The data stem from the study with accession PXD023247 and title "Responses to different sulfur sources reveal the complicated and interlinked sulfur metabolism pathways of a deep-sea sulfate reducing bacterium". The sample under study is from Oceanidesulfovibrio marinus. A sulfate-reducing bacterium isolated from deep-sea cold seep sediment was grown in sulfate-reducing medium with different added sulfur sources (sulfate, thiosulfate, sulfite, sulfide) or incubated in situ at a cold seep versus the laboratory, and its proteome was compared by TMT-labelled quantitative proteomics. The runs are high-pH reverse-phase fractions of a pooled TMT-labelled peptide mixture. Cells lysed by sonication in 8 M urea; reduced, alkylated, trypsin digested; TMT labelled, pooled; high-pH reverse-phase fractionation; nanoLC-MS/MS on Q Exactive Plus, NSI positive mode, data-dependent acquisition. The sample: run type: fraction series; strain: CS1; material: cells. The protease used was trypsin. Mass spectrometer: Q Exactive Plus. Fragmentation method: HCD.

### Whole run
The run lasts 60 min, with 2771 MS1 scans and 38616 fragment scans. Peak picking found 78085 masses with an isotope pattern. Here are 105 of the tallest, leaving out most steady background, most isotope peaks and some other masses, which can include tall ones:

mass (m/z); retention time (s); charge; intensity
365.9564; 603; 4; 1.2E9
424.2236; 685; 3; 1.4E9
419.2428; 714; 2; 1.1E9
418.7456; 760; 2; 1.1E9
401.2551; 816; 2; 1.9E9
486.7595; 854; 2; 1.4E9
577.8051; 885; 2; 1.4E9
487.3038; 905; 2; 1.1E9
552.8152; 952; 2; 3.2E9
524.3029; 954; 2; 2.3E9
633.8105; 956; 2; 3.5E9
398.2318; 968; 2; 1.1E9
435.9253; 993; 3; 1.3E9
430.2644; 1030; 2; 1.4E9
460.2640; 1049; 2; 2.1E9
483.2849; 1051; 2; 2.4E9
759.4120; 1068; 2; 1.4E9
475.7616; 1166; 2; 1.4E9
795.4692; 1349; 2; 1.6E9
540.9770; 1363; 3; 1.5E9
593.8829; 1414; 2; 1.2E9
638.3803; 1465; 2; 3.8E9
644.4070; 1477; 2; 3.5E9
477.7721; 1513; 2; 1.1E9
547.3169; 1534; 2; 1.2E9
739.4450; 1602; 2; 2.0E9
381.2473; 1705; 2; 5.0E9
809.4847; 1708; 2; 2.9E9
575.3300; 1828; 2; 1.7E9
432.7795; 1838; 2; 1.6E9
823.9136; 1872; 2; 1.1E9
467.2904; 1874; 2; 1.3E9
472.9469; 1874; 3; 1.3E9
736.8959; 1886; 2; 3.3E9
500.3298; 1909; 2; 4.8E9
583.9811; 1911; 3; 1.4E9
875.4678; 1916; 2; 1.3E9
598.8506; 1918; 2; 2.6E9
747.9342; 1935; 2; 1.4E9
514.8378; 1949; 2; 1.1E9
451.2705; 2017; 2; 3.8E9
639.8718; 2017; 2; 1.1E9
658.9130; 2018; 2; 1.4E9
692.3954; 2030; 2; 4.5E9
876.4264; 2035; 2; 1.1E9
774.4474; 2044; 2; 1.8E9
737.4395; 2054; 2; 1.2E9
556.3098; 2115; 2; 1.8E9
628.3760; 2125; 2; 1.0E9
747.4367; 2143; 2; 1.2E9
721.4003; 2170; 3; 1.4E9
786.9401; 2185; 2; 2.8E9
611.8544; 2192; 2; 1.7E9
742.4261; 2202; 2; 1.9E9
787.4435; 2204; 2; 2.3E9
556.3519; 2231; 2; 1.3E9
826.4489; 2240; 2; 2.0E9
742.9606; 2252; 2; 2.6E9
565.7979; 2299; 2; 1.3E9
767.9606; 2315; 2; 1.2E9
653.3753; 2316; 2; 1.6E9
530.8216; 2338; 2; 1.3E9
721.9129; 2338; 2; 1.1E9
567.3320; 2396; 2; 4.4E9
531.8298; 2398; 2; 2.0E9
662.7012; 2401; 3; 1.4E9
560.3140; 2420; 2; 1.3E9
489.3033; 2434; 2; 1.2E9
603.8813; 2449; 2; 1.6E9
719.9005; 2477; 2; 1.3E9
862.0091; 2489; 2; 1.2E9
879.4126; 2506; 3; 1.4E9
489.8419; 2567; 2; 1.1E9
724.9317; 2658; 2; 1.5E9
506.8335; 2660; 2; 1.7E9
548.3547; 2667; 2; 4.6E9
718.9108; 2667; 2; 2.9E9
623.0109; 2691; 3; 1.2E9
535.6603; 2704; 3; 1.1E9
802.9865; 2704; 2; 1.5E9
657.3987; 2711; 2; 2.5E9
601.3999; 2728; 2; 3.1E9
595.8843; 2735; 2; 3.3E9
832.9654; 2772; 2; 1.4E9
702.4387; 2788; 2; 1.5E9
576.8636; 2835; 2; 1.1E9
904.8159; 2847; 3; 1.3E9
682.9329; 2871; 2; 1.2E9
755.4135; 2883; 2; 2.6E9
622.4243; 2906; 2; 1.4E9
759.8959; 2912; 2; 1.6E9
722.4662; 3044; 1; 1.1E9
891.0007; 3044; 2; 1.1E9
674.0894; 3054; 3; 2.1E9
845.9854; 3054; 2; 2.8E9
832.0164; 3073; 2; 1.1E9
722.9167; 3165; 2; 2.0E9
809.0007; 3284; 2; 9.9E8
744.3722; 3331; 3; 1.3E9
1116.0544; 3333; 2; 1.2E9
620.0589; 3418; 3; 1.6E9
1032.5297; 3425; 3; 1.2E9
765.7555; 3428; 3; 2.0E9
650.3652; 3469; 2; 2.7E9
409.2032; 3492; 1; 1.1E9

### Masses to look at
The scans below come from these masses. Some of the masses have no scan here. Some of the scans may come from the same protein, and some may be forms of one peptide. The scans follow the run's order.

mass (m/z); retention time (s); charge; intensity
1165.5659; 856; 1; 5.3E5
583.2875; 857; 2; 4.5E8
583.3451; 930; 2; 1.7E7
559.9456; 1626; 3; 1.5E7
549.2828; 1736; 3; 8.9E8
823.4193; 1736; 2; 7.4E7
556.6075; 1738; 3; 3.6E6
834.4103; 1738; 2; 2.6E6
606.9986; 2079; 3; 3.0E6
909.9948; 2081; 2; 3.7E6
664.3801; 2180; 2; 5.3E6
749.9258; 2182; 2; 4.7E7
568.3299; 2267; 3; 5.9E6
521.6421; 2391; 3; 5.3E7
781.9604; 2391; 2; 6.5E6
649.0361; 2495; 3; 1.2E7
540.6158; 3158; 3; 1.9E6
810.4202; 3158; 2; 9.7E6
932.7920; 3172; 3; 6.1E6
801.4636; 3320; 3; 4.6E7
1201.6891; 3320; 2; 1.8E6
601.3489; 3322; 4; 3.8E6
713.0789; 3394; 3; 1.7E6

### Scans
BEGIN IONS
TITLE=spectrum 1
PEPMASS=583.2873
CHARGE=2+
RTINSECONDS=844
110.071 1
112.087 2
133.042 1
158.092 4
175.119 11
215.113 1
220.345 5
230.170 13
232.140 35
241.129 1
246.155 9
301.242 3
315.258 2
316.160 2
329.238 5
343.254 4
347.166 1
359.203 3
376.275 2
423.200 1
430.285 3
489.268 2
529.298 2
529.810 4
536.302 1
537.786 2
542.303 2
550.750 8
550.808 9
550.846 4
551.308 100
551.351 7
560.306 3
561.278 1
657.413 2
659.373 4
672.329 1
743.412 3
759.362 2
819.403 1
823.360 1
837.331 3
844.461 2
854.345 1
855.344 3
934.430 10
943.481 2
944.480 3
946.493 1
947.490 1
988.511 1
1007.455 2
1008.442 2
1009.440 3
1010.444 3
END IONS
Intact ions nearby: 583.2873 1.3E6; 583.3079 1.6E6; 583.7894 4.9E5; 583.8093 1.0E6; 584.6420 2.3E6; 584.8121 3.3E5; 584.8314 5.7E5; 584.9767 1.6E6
Putative IDs: {"(tmt)-VC(cam)AVC(cam)DGR": 0.99}
Source protein: Alpha-hydroxy-acid oxidizing protein (DQK91_10470, A0A6P1ZJ81)
Fragment assignments: 112.087 is imm R-NH3 | 133.042 is imm C(cam) | 158.092 is y1-NH3 | 175.119 is y1 | 215.113 is y2-NH3 | 230.170 is tag ion | 232.140 is y2 | 301.242 is a1 | 329.238 is b1 | 347.166 is y3 | 489.268 is b2 | 560.306 is b3 | 659.373 is b4 | 819.403 is b5 | 837.331 is y7 | 934.430 is b6

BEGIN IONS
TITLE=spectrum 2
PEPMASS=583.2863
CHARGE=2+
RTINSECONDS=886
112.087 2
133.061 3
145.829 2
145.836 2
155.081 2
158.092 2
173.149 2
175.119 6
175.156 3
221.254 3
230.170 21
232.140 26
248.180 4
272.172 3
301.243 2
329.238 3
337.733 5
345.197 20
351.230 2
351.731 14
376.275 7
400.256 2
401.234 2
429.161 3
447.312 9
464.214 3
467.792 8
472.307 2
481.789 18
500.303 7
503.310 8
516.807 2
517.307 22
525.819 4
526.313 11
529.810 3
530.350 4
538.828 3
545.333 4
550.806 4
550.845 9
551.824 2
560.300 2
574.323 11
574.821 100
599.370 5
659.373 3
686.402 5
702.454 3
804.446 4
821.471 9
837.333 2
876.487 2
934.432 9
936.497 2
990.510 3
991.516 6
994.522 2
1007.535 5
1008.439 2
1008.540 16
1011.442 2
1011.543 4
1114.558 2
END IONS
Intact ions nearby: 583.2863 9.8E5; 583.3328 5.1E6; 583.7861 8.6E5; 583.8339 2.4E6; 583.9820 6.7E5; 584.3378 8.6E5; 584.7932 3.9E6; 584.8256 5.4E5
Same precursor as scan 1. Recurring here: scan 1's b1, b3, b4, b6, y1, y2 and y7.
Putative IDs: {"(tmt)-VC(cam)AVC(cam)DGR": 0.90}
Source protein: Alpha-hydroxy-acid oxidizing protein (DQK91_10470, A0A6P1ZJ81)
Fragment assignments: 112.087 is imm R-NH3 | 158.092 is y1-NH3 | 175.119 is y1 | 230.170 is tag ion | 232.140 is y2 | 301.243 is a1 | 329.238 is b1 | 560.300 is b3 | 659.373 is b4 | 837.333 is y7 | 934.432 is b6

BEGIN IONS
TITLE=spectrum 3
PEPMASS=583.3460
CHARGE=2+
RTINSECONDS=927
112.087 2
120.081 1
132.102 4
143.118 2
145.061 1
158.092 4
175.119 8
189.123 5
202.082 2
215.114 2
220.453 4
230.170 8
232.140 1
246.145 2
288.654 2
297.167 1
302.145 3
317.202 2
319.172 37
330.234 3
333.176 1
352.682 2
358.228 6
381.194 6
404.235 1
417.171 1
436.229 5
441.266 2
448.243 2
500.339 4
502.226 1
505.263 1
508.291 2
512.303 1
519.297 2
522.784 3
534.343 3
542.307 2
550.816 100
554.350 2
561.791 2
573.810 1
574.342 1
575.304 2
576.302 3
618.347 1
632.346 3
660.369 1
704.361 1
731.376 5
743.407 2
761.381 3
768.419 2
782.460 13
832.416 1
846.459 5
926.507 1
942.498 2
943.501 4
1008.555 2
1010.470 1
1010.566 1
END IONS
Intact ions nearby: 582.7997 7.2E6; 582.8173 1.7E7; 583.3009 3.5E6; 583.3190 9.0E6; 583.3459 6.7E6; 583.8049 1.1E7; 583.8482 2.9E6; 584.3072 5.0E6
Putative IDs: {"(tmt)-SSIDSAK(tmt)": 0.85}
Source protein: Universal stress protein (DQK91_15740, A0A6P1ZDY6)
Fragment assignments: 230.170 is tag ion | 317.202 is b1 | 404.235 is b2 | 534.343 is y3 | 574.342 is prec-H2O++ | 632.346 is b4
Probable co-eluting peptide: (tmt)-QM(ox)IIDSGR [z=2] - 175.119 is y1 | 232.140 is y2 | 319.172 is y3 | 505.263 is b2 | 618.347 is b3 | 660.369 is y6 | 846.459 is b5

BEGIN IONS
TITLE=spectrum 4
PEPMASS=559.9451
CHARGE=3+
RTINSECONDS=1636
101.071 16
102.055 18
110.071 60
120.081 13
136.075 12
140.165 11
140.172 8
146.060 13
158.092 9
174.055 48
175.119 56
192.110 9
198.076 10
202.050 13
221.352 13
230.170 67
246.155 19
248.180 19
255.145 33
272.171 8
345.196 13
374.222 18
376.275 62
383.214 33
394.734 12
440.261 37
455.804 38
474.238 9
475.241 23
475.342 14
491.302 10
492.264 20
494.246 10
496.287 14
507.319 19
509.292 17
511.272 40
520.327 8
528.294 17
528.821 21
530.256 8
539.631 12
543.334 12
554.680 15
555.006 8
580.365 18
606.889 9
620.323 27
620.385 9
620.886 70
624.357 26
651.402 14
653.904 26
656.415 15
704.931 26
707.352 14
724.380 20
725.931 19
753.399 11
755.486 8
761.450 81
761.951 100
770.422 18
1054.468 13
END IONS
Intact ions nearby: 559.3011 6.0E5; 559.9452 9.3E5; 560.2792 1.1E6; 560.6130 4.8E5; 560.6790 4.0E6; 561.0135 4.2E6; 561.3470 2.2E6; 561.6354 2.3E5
Putative IDs: {"(tmt)-DFQSW(diox)ELQHAR": 0.90}
Source protein: Universal stress protein (DQK91_15740, A0A6P1ZDY6)
Fragment assignments: 101.071 is imm Q | 102.055 is imm E | 110.071 is imm H | 120.081 is imm F | 158.092 is y1-NH3 | 175.119 is y1 | 192.110 is y3++ | 230.170 is tag ion | 246.155 is y2 | 345.196 is b1 | 383.214 is y3 | 492.264 is b2 | 494.246 is y4-NH3 | 511.272 is y4 | 620.323 is b3 | 624.357 is y5 | 707.352 is b4 | 753.399 is y6 | 1054.468 is b6

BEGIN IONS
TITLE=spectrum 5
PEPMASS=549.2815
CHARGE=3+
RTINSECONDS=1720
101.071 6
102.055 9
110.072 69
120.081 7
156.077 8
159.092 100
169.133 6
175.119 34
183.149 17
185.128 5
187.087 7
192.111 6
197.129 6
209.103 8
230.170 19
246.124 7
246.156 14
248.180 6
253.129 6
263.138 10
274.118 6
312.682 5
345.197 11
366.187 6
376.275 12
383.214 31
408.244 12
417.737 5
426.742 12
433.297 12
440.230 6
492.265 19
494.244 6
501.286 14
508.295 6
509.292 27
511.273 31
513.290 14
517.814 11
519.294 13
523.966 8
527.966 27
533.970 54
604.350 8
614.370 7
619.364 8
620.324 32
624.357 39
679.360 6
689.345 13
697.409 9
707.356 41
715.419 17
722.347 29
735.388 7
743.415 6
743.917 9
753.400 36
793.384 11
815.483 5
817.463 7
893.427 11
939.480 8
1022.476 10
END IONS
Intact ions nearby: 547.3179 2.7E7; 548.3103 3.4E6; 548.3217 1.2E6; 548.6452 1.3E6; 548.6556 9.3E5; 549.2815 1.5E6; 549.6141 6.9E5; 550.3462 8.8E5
Against scan 4, the neutral mass is about 31.99 Da lighter. Shared peaks include that scan's b4, y1, y2, y3, y3++, y4, y5 and y6. Moved by the same mass: scan 4's b6 to 1022.476.
Putative IDs: {"(tmt)-DFQSWELQHAR": 0.99}
Source protein: Universal stress protein (DQK91_15740, A0A6P1ZDY6)
Fragment assignments: 101.071 is imm Q | 102.055 is imm E | 110.072 is imm H | 120.081 is imm F | 159.092 is imm W | 175.119 is y1 | 192.111 is y3++ | 209.103 is int HA | 230.170 is tag ion | 246.124 is int SW-CO | 246.156 is y2 | 274.118 is int SW | 312.682 is y5++ | 345.197 is b1 | 366.187 is y3-NH3 | 383.214 is y3 | 492.265 is b2 | 494.244 is y4-NH3 | 511.273 is y4 | 620.324 is b3 | 624.357 is y5 | 679.360 is a4 | 689.345 is b4-H2O | 707.356 is b4 | 735.388 is y6-H2O | 753.400 is y6 | 893.427 is b5 | 939.480 is y7 | 1022.476 is b6

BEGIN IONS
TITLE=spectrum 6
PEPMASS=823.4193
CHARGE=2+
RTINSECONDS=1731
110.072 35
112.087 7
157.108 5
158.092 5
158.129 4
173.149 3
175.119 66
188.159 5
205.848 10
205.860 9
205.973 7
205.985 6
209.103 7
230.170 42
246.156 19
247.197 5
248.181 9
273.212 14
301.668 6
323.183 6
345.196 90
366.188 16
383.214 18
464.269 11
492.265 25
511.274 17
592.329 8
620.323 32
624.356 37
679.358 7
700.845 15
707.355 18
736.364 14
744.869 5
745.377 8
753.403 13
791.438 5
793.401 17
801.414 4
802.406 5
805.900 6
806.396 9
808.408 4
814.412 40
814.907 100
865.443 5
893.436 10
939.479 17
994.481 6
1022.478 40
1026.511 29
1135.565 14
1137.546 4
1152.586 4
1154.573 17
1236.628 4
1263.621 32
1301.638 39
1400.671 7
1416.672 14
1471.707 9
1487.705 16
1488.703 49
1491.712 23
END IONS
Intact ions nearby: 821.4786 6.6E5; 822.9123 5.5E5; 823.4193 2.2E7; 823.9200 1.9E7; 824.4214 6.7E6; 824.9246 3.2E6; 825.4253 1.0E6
Same neutral mass as scan 5, at another charge and at about the same time. Shared peaks include that scan's b6, y1, y2, y3, y4, y5, y6 and y7.
Putative IDs: {"(tmt)-DFQSWELQHAR": 0.99}
Source protein: Universal stress protein (DQK91_15740, A0A6P1ZDY6)
Fragment assignments: 110.072 is imm H | 112.087 is imm R-NH3 | 157.108 is y1-H2O | 158.092 is y1-NH3 | 175.119 is y1 | 209.103 is int HA | 230.170 is tag ion | 246.156 is y2 | 345.196 is b1 | 366.188 is y3-NH3 | 383.214 is y3 | 464.269 is a2 | 492.265 is b2 | 511.274 is y4 | 592.329 is a3 | 620.323 is b3 | 624.356 is y5 | 679.358 is a4 | 700.845 is b9++ | 707.355 is b4 | 736.364 is b10++ | 753.403 is y6 | 814.412 is prec-H2O++ | 814.907 is prec-NH3++ | 865.443 is a5 | 893.436 is b5 | 939.479 is y7 | 994.481 is a6 | 1022.478 is b6 | 1026.511 is y8 | 1135.565 is b7 | 1137.546 is y9-NH3 | 1154.573 is y9 | 1263.621 is b8 | 1301.638 is y10 | 1400.671 is b9 | 1471.707 is b10

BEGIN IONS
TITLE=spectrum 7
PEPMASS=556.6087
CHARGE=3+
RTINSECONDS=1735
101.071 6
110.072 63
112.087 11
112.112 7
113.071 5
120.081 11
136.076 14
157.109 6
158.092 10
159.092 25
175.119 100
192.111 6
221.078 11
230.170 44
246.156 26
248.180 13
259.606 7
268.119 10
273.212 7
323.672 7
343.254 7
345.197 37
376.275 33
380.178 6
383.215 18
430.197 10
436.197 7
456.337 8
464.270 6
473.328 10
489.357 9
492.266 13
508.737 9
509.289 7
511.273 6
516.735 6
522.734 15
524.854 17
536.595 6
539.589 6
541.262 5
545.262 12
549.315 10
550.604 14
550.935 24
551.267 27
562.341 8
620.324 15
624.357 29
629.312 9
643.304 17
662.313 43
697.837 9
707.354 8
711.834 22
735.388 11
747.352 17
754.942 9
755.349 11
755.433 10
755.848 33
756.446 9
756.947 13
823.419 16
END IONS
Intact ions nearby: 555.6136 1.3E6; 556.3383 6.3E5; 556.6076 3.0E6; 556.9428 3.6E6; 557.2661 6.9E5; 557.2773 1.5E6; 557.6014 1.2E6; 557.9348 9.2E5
Relative to scan 6, this peptide measures about 21.98 Da heavier. Shared peaks include scan 6's b2, b3, b4, y1, y2, y3, y4 and y5. Moved by the same mass, divided by the ion's charge: scan 6's b9++ to 711.834, b10++ to 747.352.
Putative IDs: {"(tmt)-DFQSWELQHAR + a sodium ion in place of a proton (+21.982 Da) (site open)": 0.90}
Source protein: Universal stress protein (DQK91_15740, A0A6P1ZDY6)
Fragment assignments: 101.071 is imm Q | 110.072 is imm H | 112.087 is imm R-NH3 | 120.081 is imm F | 157.109 is y1-H2O | 158.092 is y1-NH3 | 159.092 is imm W | 175.119 is y1 | 192.111 is y3++ | 230.170 is tag ion | 246.156 is y2 | 345.197 is b1 | 383.215 is y3 | 464.270 is a2 | 492.266 is b2 | 511.273 is y4 | 550.604 is prec-H2O+++ | 550.935 is prec-NH3+++ | 551.267 is prec-NH3+++ 13C | 620.324 is b3 | 624.357 is y5 | 662.313 is y10++ | 707.354 is b4 | 711.834 is b9++ | 747.352 is b10++

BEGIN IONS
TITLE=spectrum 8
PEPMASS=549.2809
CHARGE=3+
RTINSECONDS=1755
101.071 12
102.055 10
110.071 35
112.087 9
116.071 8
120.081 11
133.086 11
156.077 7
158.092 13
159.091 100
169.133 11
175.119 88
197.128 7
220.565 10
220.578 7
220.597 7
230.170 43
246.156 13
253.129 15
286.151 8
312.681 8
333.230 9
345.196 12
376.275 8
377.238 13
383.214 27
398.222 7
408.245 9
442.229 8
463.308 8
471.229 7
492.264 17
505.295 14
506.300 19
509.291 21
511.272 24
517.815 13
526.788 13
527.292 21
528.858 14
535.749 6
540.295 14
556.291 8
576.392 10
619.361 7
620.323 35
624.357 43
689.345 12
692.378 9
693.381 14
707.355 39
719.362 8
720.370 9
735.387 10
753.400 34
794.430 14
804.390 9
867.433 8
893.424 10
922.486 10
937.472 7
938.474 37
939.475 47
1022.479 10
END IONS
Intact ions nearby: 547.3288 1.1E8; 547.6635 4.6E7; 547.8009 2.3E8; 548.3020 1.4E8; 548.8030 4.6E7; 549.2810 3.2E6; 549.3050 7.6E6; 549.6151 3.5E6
The same precursor as scan 5. The peaks in common include that scan's y1, y2, y3, y4, y5, y5++, y6 and y7.
Putative IDs: {"(tmt)-DFQSWELQHAR": 0.99}
Source protein: Universal stress protein (DQK91_15740, A0A6P1ZDY6)
Fragment assignments: 101.071 is imm Q | 102.055 is imm E | 110.071 is imm H | 112.087 is imm R-NH3 | 120.081 is imm F | 158.092 is y1-NH3 | 159.091 is imm W | 175.119 is y1 | 230.170 is tag ion | 246.156 is y2 | 312.681 is y5++ | 345.196 is b1 | 383.214 is y3 | 492.264 is b2 | 511.272 is y4 | 620.323 is b3 | 624.357 is y5 | 689.345 is b4-H2O | 707.355 is b4 | 735.387 is y6-H2O | 753.400 is y6 | 939.475 is y7 | 1022.479 is b6

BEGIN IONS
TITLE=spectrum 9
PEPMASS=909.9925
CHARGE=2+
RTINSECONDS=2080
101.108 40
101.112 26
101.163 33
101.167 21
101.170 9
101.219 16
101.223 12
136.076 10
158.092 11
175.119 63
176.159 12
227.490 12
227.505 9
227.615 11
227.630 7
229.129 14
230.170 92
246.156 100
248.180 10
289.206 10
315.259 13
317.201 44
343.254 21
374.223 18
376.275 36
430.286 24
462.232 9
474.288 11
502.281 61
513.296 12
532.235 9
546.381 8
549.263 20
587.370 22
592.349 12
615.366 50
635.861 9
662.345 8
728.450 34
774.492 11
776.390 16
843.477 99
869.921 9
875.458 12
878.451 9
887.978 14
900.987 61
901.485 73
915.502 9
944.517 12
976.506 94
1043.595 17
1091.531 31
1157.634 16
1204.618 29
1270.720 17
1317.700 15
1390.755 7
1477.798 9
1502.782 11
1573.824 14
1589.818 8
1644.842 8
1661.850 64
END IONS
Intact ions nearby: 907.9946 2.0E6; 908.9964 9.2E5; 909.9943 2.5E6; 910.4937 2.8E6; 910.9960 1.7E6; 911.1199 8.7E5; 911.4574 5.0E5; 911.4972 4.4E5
Putative IDs: {"(tmt)-SGQILDTVNISSEAR": 0.99}
Source protein: Uncharacterized protein (E8L03_09995, A0ABX6NGH8)
Fragment assignments: 158.092 is y1-NH3 | 175.119 is y1 | 229.129 is y2-NH3 | 230.170 is tag ion | 246.156 is y2 | 289.206 is a1 | 317.201 is b1 | 374.223 is b2 | 462.232 is y4 | 474.288 is a3 | 502.281 is b3 | 532.235 is y5-NH3 | 549.263 is y5 | 587.370 is a4 | 615.366 is b4 | 662.345 is y6 | 728.450 is b5 | 776.390 is y7 | 843.477 is b6 | 875.458 is y8 | 900.987 is prec-H2O++ | 901.485 is prec-NH3++ | 944.517 is b7 | 976.506 is y9 | 1043.595 is b8 | 1091.531 is y10 | 1157.634 is b9 | 1204.618 is y11 | 1270.720 is b10 | 1317.700 is y12 | 1502.782 is y14 | 1573.824 is b13

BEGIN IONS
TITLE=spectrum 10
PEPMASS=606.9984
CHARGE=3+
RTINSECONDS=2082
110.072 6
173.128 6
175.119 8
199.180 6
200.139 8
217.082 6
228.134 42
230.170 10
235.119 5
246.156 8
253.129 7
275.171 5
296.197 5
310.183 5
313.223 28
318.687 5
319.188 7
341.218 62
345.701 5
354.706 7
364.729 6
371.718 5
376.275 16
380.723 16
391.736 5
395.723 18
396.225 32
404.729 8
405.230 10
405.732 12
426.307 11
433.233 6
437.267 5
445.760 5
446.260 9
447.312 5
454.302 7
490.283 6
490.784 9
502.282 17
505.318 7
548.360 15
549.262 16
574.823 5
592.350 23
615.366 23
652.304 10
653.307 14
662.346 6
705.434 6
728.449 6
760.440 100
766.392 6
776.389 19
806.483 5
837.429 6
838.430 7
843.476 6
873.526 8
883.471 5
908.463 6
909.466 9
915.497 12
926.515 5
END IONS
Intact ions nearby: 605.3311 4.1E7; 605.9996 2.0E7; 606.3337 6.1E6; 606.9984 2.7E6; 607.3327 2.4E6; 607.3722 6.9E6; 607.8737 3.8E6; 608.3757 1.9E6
The same neutral mass as scan 9, in a different charge state and at about the same time. Recurring here: scan 9's b4, b5, b6, y1, y2, y5, y6 and y7.
Putative IDs: {"(tmt)-SGQILDTVNISSEAR": 0.90}
Source protein: Uncharacterized protein (E8L03_09995, A0ABX6NGH8)
Fragment assignments: 175.119 is y1 | 230.170 is tag ion | 246.156 is y2 | 502.282 is b3 | 549.262 is y5 | 615.366 is b4 | 662.346 is y6 | 728.449 is b5 | 776.389 is y7 | 843.476 is b6 | 926.515 is b7-H2O

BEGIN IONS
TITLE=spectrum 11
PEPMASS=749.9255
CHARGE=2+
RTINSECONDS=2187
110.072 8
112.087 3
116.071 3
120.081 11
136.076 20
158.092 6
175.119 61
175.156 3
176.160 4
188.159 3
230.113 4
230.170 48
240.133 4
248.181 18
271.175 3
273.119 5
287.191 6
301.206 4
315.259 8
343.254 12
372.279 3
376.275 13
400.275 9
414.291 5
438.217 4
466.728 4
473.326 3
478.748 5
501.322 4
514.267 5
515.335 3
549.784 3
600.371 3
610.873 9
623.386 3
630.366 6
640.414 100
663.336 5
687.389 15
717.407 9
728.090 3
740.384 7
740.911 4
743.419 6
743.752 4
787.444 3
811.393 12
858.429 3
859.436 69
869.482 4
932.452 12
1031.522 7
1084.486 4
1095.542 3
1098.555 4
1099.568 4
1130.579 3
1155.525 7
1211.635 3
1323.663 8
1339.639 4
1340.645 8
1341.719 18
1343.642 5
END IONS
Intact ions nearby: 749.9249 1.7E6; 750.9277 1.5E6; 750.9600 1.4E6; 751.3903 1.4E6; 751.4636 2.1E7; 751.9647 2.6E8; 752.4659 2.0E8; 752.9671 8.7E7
Putative IDs: {"(tmt)-GLTENDPAAILR": 0.99}
Source protein: Uncharacterized protein (E8L03_09995, A0ABX6NGH8)
Fragment assignments: 112.087 is imm R-NH3 | 158.092 is y1-NH3 | 175.119 is y1 | 230.170 is tag ion | 240.133 is int PAA | 271.175 is y2-NH3 | 287.191 is b1 | 372.279 is a2 | 400.275 is b2 | 473.326 is a3 | 501.322 is b3 | 623.386 is y6-NH3 | 630.366 is b4 | 640.414 is y6 | 740.911 is prec-H2O++ | 859.436 is b6 | 869.482 is y8 | 1098.555 is b9 | 1099.568 is y10 | 1211.635 is b10

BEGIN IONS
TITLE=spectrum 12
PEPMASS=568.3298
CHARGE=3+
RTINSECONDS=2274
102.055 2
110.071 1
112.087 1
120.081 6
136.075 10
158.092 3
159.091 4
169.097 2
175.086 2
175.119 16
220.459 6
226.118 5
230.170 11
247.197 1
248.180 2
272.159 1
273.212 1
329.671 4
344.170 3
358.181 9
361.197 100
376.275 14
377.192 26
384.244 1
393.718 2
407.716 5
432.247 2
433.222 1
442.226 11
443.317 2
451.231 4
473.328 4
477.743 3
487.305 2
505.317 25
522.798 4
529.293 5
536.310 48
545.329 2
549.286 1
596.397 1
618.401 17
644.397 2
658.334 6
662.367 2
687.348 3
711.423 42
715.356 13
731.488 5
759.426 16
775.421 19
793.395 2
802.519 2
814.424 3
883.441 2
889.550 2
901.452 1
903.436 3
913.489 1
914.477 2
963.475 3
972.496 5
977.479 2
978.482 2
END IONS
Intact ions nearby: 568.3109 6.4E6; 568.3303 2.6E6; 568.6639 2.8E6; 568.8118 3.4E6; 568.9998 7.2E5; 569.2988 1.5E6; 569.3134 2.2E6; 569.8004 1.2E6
Putative IDs: {"(tmt)-GGGQEGVSALLEK(tmt)": 0.99}
Source protein: Alpha-hydroxy-acid oxidizing protein (DQK91_10470, A0A6P1ZJ81)
Fragment assignments: 102.055 is imm E | 230.170 is tag ion | 272.159 is int SAL | 376.275 is y1 | 487.305 is y2-H2O | 505.317 is y2 | 529.293 is b4 | 618.401 is y3 | 658.334 is b5 | 715.356 is b6 | 731.488 is y4 | 802.519 is y5 | 814.424 is b7 | 883.441 is b8-H2O | 889.550 is y6 | 901.452 is b8 | 972.496 is b9

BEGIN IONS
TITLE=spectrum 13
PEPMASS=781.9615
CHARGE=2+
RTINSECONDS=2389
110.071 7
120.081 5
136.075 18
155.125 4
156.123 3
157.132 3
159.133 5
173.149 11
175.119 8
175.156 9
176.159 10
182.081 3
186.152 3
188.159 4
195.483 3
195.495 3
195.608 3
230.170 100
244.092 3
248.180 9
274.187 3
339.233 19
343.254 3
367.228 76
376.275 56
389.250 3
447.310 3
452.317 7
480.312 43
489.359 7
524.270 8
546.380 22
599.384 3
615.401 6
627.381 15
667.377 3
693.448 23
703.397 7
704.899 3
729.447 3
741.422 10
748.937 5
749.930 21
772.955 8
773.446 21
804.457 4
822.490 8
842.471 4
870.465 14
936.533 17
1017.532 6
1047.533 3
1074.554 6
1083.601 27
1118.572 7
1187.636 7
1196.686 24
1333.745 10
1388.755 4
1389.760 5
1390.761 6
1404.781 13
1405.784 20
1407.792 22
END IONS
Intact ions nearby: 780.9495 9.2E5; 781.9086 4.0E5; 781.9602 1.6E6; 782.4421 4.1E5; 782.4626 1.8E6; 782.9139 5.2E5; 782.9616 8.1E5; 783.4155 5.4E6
Putative IDs: {"(tmt)-HLFNEFGIK(tmt)": 0.99}
Source protein: Tetratricopeptide repeat protein (E8L03_09175, A0ABX6NEQ6)
Fragment assignments: 110.071 is imm H | 120.081 is imm F | 230.170 is tag ion | 244.092 is int NE | 339.233 is a1 | 367.228 is b1 | 376.275 is y1 | 452.317 is a2 | 480.312 is b2 | 489.359 is y2 | 546.380 is y3 | 599.384 is a3 | 627.381 is b3 | 693.448 is y4 | 741.422 is b4 | 772.955 is prec-H2O++ | 773.446 is prec-NH3++ | 822.490 is y5 | 842.471 is a5 | 870.465 is b5 | 936.533 is y6 | 1017.532 is b6 | 1074.554 is b7 | 1083.601 is y7 | 1187.636 is b8 | 1196.686 is y8

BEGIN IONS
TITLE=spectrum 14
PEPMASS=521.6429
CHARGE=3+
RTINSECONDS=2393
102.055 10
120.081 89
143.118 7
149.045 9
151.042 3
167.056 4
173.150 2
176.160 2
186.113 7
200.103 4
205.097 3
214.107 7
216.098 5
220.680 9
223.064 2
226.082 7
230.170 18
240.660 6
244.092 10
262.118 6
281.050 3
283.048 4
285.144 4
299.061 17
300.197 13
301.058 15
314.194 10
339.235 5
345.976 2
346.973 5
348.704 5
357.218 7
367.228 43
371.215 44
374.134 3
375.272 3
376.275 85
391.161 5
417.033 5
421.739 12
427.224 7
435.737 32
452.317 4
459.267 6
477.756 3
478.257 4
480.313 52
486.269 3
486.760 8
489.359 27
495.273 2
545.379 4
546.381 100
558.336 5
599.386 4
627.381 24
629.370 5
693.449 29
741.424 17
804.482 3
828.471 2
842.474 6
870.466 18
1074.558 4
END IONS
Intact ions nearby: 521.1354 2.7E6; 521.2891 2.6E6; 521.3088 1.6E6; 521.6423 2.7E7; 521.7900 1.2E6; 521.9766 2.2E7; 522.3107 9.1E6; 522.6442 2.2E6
Same neutral mass as scan 13, at another charge and at about the same time. The peaks in common include scan 13's b3, b4, b5, b7, y1, y2, y3 and y4.
Putative IDs: {"(tmt)-HLFNEFGIK(tmt)": 0.99}
Source protein: Tetratricopeptide repeat protein (E8L03_09175, A0ABX6NEQ6)
Fragment assignments: 102.055 is imm E | 120.081 is imm F | 205.097 is int FG | 216.098 is int NE-CO | 226.082 is int NE-H2O | 230.170 is tag ion | 240.660 is b2++ | 244.092 is int NE | 262.118 is int FN | 314.194 is b3++ | 339.235 is a1 | 367.228 is b1 | 371.215 is b4++ | 376.275 is y1 | 391.161 is int FNE | 427.224 is b5-NH3++ | 435.737 is b5++ | 452.317 is a2 | 480.313 is b2 | 489.359 is y2 | 546.381 is y3 | 599.386 is a3 | 627.381 is b3 | 693.449 is y4 | 741.424 is b4 | 804.482 is y5-H2O | 842.474 is a5 | 870.466 is b5 | 1074.558 is b7

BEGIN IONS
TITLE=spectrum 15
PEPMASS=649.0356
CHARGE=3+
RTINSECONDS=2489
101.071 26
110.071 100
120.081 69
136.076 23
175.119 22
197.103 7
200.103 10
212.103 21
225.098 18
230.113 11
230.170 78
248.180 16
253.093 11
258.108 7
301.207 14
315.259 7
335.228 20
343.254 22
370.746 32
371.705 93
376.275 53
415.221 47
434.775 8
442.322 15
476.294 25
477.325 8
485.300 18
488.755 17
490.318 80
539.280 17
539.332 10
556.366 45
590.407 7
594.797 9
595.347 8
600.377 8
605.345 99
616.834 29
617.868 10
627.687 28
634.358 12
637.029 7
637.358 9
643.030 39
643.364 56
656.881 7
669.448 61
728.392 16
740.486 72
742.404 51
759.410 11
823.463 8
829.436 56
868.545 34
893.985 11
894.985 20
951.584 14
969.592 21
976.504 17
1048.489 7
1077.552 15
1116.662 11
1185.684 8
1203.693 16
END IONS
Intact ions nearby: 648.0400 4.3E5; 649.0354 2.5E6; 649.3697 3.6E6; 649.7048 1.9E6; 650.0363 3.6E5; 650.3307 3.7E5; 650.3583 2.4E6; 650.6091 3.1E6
Putative IDs: {"(tmt)-LVNLAQTFSHDNK(tmt)": 0.99}
Source protein: Tetratricopeptide repeat protein (E8L03_09175, A0ABX6NEQ6)
Fragment assignments: 101.071 is imm Q | 110.071 is imm H | 120.081 is imm F | 197.103 is int SH-CO | 200.103 is int AQ | 212.103 is int QT-H2O | 225.098 is int SH | 230.113 is int QT | 230.170 is tag ion | 253.093 is int HD | 315.259 is a1 | 343.254 is b1 | 371.705 is y4++ | 376.275 is y1 | 415.221 is y5++ | 442.322 is b2 | 488.755 is y6++ | 490.318 is y2 | 539.280 is y7++ | 556.366 is b3 | 594.797 is y8-NH3++ | 605.345 is y3 | 643.030 is prec-H2O+++ | 643.364 is prec-NH3+++ | 669.448 is b4 | 728.392 is b11++ | 740.486 is b5 | 742.404 is y4 | 829.436 is y5 | 868.545 is b6 | 951.584 is b7-H2O | 969.592 is b7 | 976.504 is y6 | 1077.552 is y7 | 1116.662 is b8 | 1185.684 is b9-H2O | 1203.693 is b9

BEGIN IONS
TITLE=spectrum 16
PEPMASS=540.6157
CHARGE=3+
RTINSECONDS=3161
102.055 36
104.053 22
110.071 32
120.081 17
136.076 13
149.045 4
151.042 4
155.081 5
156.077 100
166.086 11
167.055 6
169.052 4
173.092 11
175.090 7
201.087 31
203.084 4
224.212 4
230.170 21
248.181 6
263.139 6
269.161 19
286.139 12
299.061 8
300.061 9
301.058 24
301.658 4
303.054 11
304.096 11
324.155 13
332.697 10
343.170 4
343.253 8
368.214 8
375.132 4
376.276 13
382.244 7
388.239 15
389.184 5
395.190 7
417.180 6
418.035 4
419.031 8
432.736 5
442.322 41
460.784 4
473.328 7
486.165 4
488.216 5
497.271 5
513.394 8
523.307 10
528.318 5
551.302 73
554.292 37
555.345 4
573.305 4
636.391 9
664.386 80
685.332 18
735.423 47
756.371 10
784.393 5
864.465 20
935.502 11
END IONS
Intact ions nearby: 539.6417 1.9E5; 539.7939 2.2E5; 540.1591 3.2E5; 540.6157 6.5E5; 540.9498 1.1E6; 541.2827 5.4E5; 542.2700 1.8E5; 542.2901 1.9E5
Putative IDs: {"(tmt)-GTYLAEAMGDLIH": 0.99}
Source protein: Universal stress protein (DQK91_15740, A0A6P1ZDY6)
Fragment assignments: 102.055 is imm E | 104.053 is imm M | 110.071 is imm H | 136.076 is imm Y | 156.077 is y1 | 173.092 is int AE-CO | 175.090 is int AM-CO | 201.087 is int AE | 203.084 is int AM | 230.170 is tag ion | 269.161 is y2 | 286.139 is int GDL | 304.096 is int MGD | 343.170 is y6++ | 375.132 is int AMGD | 382.244 is y3 | 388.239 is b2 | 417.180 is int MGDL | 497.271 is y4 | 523.307 is a3 | 551.302 is b3 | 554.292 is y5 | 636.391 is a4 | 664.386 is b4 | 685.332 is y6 | 735.423 is b5 | 756.371 is y7 | 864.465 is b6 | 935.502 is b7

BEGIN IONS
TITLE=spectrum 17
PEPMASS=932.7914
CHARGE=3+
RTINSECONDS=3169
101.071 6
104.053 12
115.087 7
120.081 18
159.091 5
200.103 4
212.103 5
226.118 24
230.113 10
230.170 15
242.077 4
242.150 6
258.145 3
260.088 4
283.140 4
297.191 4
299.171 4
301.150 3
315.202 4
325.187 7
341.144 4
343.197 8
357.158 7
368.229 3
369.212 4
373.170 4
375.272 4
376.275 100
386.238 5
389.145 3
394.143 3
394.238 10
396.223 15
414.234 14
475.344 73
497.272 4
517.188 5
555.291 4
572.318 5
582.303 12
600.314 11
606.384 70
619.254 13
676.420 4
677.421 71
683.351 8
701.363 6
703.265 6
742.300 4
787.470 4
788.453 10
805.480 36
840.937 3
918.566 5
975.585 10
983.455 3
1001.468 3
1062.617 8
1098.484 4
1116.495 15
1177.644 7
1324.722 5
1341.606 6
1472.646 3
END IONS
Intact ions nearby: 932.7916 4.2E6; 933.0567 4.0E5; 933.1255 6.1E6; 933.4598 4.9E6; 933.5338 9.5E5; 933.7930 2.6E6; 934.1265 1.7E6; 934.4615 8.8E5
Putative IDs: {"AGTLAWTGDGADPQMFDSGLQAMVK(tmt)": 0.99}
Source protein: Alpha-hydroxy-acid oxidizing protein (DQK91_10470, A0A6P1ZJ81)
Fragment assignments: 101.071 is a2 | 104.053 is imm M | 120.081 is imm F | 159.091 is imm W | 200.103 is int QA | 212.103 is b3-H2O | 226.118 is int PQ | 230.113 is b3 | 230.170 is tag ion | 242.077 is int DSG-H2O | 242.150 is int LQ | 258.145 is int SGL | 260.088 is int DSG | 299.171 is int GLQ | 315.202 is a4 | 325.187 is b4-H2O | 341.144 is int DPQ | 343.197 is b4 | 357.158 is int PQM | 373.170 is int DSGL | 376.275 is y1 | 386.238 is a5 | 394.143 is int MFD | 396.223 is b5-H2O | 414.234 is b5 | 475.344 is y2 | 572.318 is a6 | 582.303 is b6-H2O | 600.314 is b6 | 606.384 is y3 | 619.254 is int PQMFD | 677.421 is y4 | 683.351 is b7-H2O | 701.363 is b7 | 788.453 is y5-NH3 | 805.480 is y5 | 840.937 is y13++ | 918.566 is y6 | 975.585 is y7 | 983.455 is b11-H2O | 1001.468 is b11 | 1062.617 is y8 | 1098.484 is b12-H2O | 1116.495 is b12 | 1177.644 is y9 | 1324.722 is y10 | 1341.606 is b14 | 1472.646 is b15

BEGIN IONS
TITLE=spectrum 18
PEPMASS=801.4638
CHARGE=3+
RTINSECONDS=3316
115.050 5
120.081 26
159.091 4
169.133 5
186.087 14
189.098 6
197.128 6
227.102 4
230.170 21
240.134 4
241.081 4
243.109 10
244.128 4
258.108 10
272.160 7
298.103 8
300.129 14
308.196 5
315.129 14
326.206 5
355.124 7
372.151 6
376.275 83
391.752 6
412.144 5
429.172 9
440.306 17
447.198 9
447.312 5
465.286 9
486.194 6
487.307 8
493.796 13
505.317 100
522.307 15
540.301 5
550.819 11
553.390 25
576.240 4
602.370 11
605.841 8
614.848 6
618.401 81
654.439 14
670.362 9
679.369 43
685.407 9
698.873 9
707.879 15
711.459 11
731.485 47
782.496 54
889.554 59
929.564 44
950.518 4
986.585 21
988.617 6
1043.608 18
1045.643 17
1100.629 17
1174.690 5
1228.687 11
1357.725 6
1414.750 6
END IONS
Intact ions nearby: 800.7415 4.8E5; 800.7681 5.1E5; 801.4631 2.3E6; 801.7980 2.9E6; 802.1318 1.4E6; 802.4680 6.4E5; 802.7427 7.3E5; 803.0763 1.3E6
Against scan 12, the neutral mass is about 699.40 Da heavier. Recurring here: scan 12's y1, y2, y3, y4 and y6. Shifted by that mass: that scan's b4 to 1228.687 (b11 here), b5 to 1357.725 (b12 here), b6 to 1414.750 (b13 here).
Putative IDs: {"(tmt)-PIITGAFGGGQEGVSALLEK(tmt)": 0.99}
Source protein: Alpha-hydroxy-acid oxidizing protein (DQK91_10470, A0A6P1ZJ81)
Fragment assignments: 115.050 is int GG | 120.081 is imm F | 186.087 is int GQ | 230.170 is tag ion | 243.109 is int GGQ | 244.128 is int GVS | 258.108 is int QE | 272.160 is int ITG | 300.129 is int GGGQ | 315.129 is int GQE | 372.151 is int GGQE | 376.275 is y1 | 440.306 is b2 | 487.307 is y2-H2O | 505.317 is y2 | 553.390 is b3 | 618.401 is y3 | 654.439 is b4 | 711.459 is b5 | 731.485 is y4 | 782.496 is b6 | 889.554 is y6 | 929.564 is b7 | 986.585 is b8 | 988.617 is y7 | 1043.608 is b9 | 1045.643 is y8 | 1100.629 is b10 | 1174.690 is y9 | 1228.687 is b11 | 1357.725 is b12 | 1414.750 is b13

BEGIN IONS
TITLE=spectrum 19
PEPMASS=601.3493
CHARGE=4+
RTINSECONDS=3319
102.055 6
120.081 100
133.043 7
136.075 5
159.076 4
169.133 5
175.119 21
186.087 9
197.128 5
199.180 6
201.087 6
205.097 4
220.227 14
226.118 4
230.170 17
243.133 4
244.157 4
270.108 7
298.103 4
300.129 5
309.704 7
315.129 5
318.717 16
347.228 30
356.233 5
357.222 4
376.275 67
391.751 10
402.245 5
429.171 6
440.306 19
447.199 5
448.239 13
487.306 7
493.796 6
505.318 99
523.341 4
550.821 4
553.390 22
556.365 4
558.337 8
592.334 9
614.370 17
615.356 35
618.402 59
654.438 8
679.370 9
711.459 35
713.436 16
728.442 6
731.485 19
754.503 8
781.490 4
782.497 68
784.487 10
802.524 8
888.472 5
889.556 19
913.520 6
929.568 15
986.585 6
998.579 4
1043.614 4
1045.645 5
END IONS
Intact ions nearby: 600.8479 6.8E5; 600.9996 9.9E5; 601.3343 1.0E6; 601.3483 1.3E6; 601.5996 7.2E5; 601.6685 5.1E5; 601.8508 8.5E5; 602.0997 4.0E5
The same neutral mass as scan 18, at another charge and at about the same time. The peaks in common include that scan's b8, b9, y1, y2, y3, y4, y6 and y8.
Putative IDs: {"(tmt)-PIITGAFGGGQEGVSALLEK(tmt)": 0.99}
Source protein: Alpha-hydroxy-acid oxidizing protein (DQK91_10470, A0A6P1ZJ81)
Fragment assignments: 102.055 is imm E | 120.081 is imm F | 159.076 is int TG | 186.087 is int GQ | 205.097 is int FG | 230.170 is tag ion | 243.133 is int LE | 244.157 is y2-H2O++ | 300.129 is int GGGQ | 309.704 is y3++ | 315.129 is int GQE | 376.275 is y1 | 440.306 is b2 | 487.306 is y2-H2O | 505.318 is y2 | 553.390 is b3 | 618.402 is y3 | 654.438 is b4 | 711.459 is b5 | 731.485 is y4 | 754.503 is a6 | 782.497 is b6 | 802.524 is y5 | 889.556 is y6 | 929.568 is b7 | 986.585 is b8 | 1043.614 is b9 | 1045.645 is y8

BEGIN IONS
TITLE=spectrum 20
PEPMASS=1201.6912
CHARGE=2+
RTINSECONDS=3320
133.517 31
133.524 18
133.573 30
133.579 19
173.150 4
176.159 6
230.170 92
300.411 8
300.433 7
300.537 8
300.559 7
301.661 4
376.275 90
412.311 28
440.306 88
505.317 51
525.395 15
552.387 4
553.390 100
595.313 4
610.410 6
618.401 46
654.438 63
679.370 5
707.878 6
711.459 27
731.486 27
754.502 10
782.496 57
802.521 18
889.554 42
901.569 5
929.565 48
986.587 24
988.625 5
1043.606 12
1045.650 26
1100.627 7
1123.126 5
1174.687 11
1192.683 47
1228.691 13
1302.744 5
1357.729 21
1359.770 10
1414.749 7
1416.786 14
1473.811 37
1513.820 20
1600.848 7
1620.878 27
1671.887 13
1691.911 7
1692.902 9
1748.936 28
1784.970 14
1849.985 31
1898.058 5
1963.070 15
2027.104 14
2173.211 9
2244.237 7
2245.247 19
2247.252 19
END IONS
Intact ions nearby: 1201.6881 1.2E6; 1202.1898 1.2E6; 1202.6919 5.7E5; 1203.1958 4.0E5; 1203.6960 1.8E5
Same neutral mass as scan 19, at another charge and at about the same time. The peaks in common include scan 19's b9, y1, y2, y3, y4, y5, y6 and y8.
Putative IDs: {"(tmt)-PIITGAFGGGQEGVSALLEK(tmt)": 0.99}
Source protein: Alpha-hydroxy-acid oxidizing protein (DQK91_10470, A0A6P1ZJ81)
Fragment assignments: 230.170 is tag ion | 376.275 is y1 | 412.311 is a2 | 440.306 is b2 | 505.317 is y2 | 525.395 is a3 | 553.390 is b3 | 618.401 is y3 | 654.438 is b4 | 711.459 is b5 | 731.486 is y4 | 754.502 is a6 | 782.496 is b6 | 802.521 is y5 | 889.554 is y6 | 901.569 is a7 | 929.565 is b7 | 986.587 is b8 | 988.625 is y7 | 1043.606 is b9 | 1045.650 is y8 | 1100.627 is b10 | 1174.687 is y9 | 1192.683 is prec-H2O++ | 1228.691 is b11 | 1302.744 is y10 | 1357.729 is b12 | 1359.770 is y11 | 1414.749 is b13 | 1416.786 is y12 | 1473.811 is y13 | 1513.820 is b14 | 1600.848 is b15 | 1620.878 is y14 | 1671.887 is b16 | 1691.911 is y15 | 1692.902 is y15 13C | 1748.936 is y16 | 1784.970 is b17 | 1849.985 is y17 | 1898.058 is b18 | 1963.070 is y18 | 2027.104 is b19

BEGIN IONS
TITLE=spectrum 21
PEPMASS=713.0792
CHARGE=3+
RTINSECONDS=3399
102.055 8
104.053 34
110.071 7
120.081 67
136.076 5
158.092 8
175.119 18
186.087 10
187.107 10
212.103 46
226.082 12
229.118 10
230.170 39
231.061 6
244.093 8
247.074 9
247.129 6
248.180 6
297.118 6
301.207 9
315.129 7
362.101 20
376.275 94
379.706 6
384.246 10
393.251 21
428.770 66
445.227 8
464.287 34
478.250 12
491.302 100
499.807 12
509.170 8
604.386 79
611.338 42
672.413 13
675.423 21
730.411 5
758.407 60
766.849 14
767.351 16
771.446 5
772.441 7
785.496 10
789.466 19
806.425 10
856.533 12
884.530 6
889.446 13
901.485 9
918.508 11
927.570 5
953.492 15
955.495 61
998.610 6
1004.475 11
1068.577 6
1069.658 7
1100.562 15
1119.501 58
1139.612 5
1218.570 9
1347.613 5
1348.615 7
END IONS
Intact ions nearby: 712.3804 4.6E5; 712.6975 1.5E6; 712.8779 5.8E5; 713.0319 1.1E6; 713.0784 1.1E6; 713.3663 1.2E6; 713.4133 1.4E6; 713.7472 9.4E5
Putative IDs: {"(tmt)-LVETIAAAALPNVQNLDR": 0.90}
Source protein: Uncharacterized protein (DQK91_19715, A0A6P1ZCC5)
Fragment assignments: 102.055 is imm E | 158.092 is y1-NH3 | 175.119 is y1 | 230.170 is tag ion | 478.250 is y8++ | 672.413 is b4 | 785.496 is b5 | 856.533 is b6 | 927.570 is b7 | 955.495 is y8 | 998.610 is b8 | 1068.577 is y9 | 1139.612 is y10
Probable co-eluting peptide: (tmt)-AYFFMDDVENALDK(tmt) [z=3] - 376.275 is y1 | 491.302 is y2 | 604.386 is y3 | 611.338 is b3 | 675.423 is y4 | 758.407 is b4 | 789.466 is y5 | 889.446 is b5 | 918.508 is y6 | 1004.475 is b6 | 1119.501 is b7 | 1218.570 is b8 | 1347.613 is b9

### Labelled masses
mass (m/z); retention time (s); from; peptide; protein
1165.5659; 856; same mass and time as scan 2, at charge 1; (tmt)-VC(cam)AVC(cam)DGR; Alpha-hydroxy-acid oxidizing protein (A0A6P1ZJ81)
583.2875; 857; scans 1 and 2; (tmt)-VC(cam)AVC(cam)DGR; Alpha-hydroxy-acid oxidizing protein (A0A6P1ZJ81)
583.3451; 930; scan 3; (tmt)-SSIDSAK(tmt); Universal stress protein (A0A6P1ZDY6)
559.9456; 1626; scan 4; (tmt)-DFQSW(diox)ELQHAR; Universal stress protein (A0A6P1ZDY6)
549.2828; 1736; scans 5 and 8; (tmt)-DFQSWELQHAR; Universal stress protein (A0A6P1ZDY6)
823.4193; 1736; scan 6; (tmt)-DFQSWELQHAR; Universal stress protein (A0A6P1ZDY6)
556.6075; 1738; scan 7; (tmt)-DFQSWELQHAR with a sodium ion in place of a proton (+21.982 Da); the site is not settled; Universal stress protein (A0A6P1ZDY6)
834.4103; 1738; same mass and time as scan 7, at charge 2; (tmt)-DFQSWELQHAR and a sodium ion in place of a proton (+21.982 Da), position not fixed by the fragments; Universal stress protein (A0A6P1ZDY6)
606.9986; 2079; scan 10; (tmt)-SGQILDTVNISSEAR; Uncharacterized protein (A0ABX6NGH8)
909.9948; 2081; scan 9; (tmt)-SGQILDTVNISSEAR; Uncharacterized protein (A0ABX6NGH8)
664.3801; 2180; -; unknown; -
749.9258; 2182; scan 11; (tmt)-GLTENDPAAILR; Uncharacterized protein (A0ABX6NGH8)
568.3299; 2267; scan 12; (tmt)-GGGQEGVSALLEK(tmt); Alpha-hydroxy-acid oxidizing protein (A0A6P1ZJ81)
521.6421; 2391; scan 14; (tmt)-HLFNEFGIK(tmt); Tetratricopeptide repeat protein (A0ABX6NEQ6)
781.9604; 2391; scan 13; (tmt)-HLFNEFGIK(tmt); Tetratricopeptide repeat protein (A0ABX6NEQ6)
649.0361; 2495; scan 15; (tmt)-LVNLAQTFSHDNK(tmt); Tetratricopeptide repeat protein (A0ABX6NEQ6)
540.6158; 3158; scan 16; (tmt)-GTYLAEAMGDLIH; Universal stress protein (A0A6P1ZDY6)
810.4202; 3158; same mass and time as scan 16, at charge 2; (tmt)-GTYLAEAMGDLIH; Universal stress protein (A0A6P1ZDY6)
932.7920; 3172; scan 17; AGTLAWTGDGADPQMFDSGLQAMVK(tmt); Alpha-hydroxy-acid oxidizing protein (A0A6P1ZJ81)
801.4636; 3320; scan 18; (tmt)-PIITGAFGGGQEGVSALLEK(tmt); Alpha-hydroxy-acid oxidizing protein (A0A6P1ZJ81)
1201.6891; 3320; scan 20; (tmt)-PIITGAFGGGQEGVSALLEK(tmt); Alpha-hydroxy-acid oxidizing protein (A0A6P1ZJ81)
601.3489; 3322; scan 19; (tmt)-PIITGAFGGGQEGVSALLEK(tmt); Alpha-hydroxy-acid oxidizing protein (A0A6P1ZJ81)
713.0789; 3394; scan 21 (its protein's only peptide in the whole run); (tmt)-LVETIAAAALPNVQNLDR; Uncharacterized protein (A0A6P1ZCC5) (rests on one peptide)

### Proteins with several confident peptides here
- Scans 1, 2, 12, 17, 18, 19 and 20: 4 peptides of Alpha-hydroxy-acid oxidizing protein (DQK91_10470, A0A6P1ZJ81). These scans cover residues 20-27, 115-139 and 292-311 of its 337 residues.
- Scans 3, 4, 5, 6, 7, 8 and 16: 3 peptides of Universal stress protein (DQK91_15740, A0A6P1ZDY6). These scans cover residues 15-21, 61-71 and 127-139 of its 155 residues.
- Scans 9, 10 and 11: 2 peptides of Uncharacterized protein (E8L03_09995, A0ABX6NGH8). These scans cover residues 39-53 and 454-465 of its 568 residues.
- Scans 13, 14 and 15: 2 peptides of Tetratricopeptide repeat protein (E8L03_09175, A0ABX6NEQ6). These scans cover residues 152-173 of its 249 residues.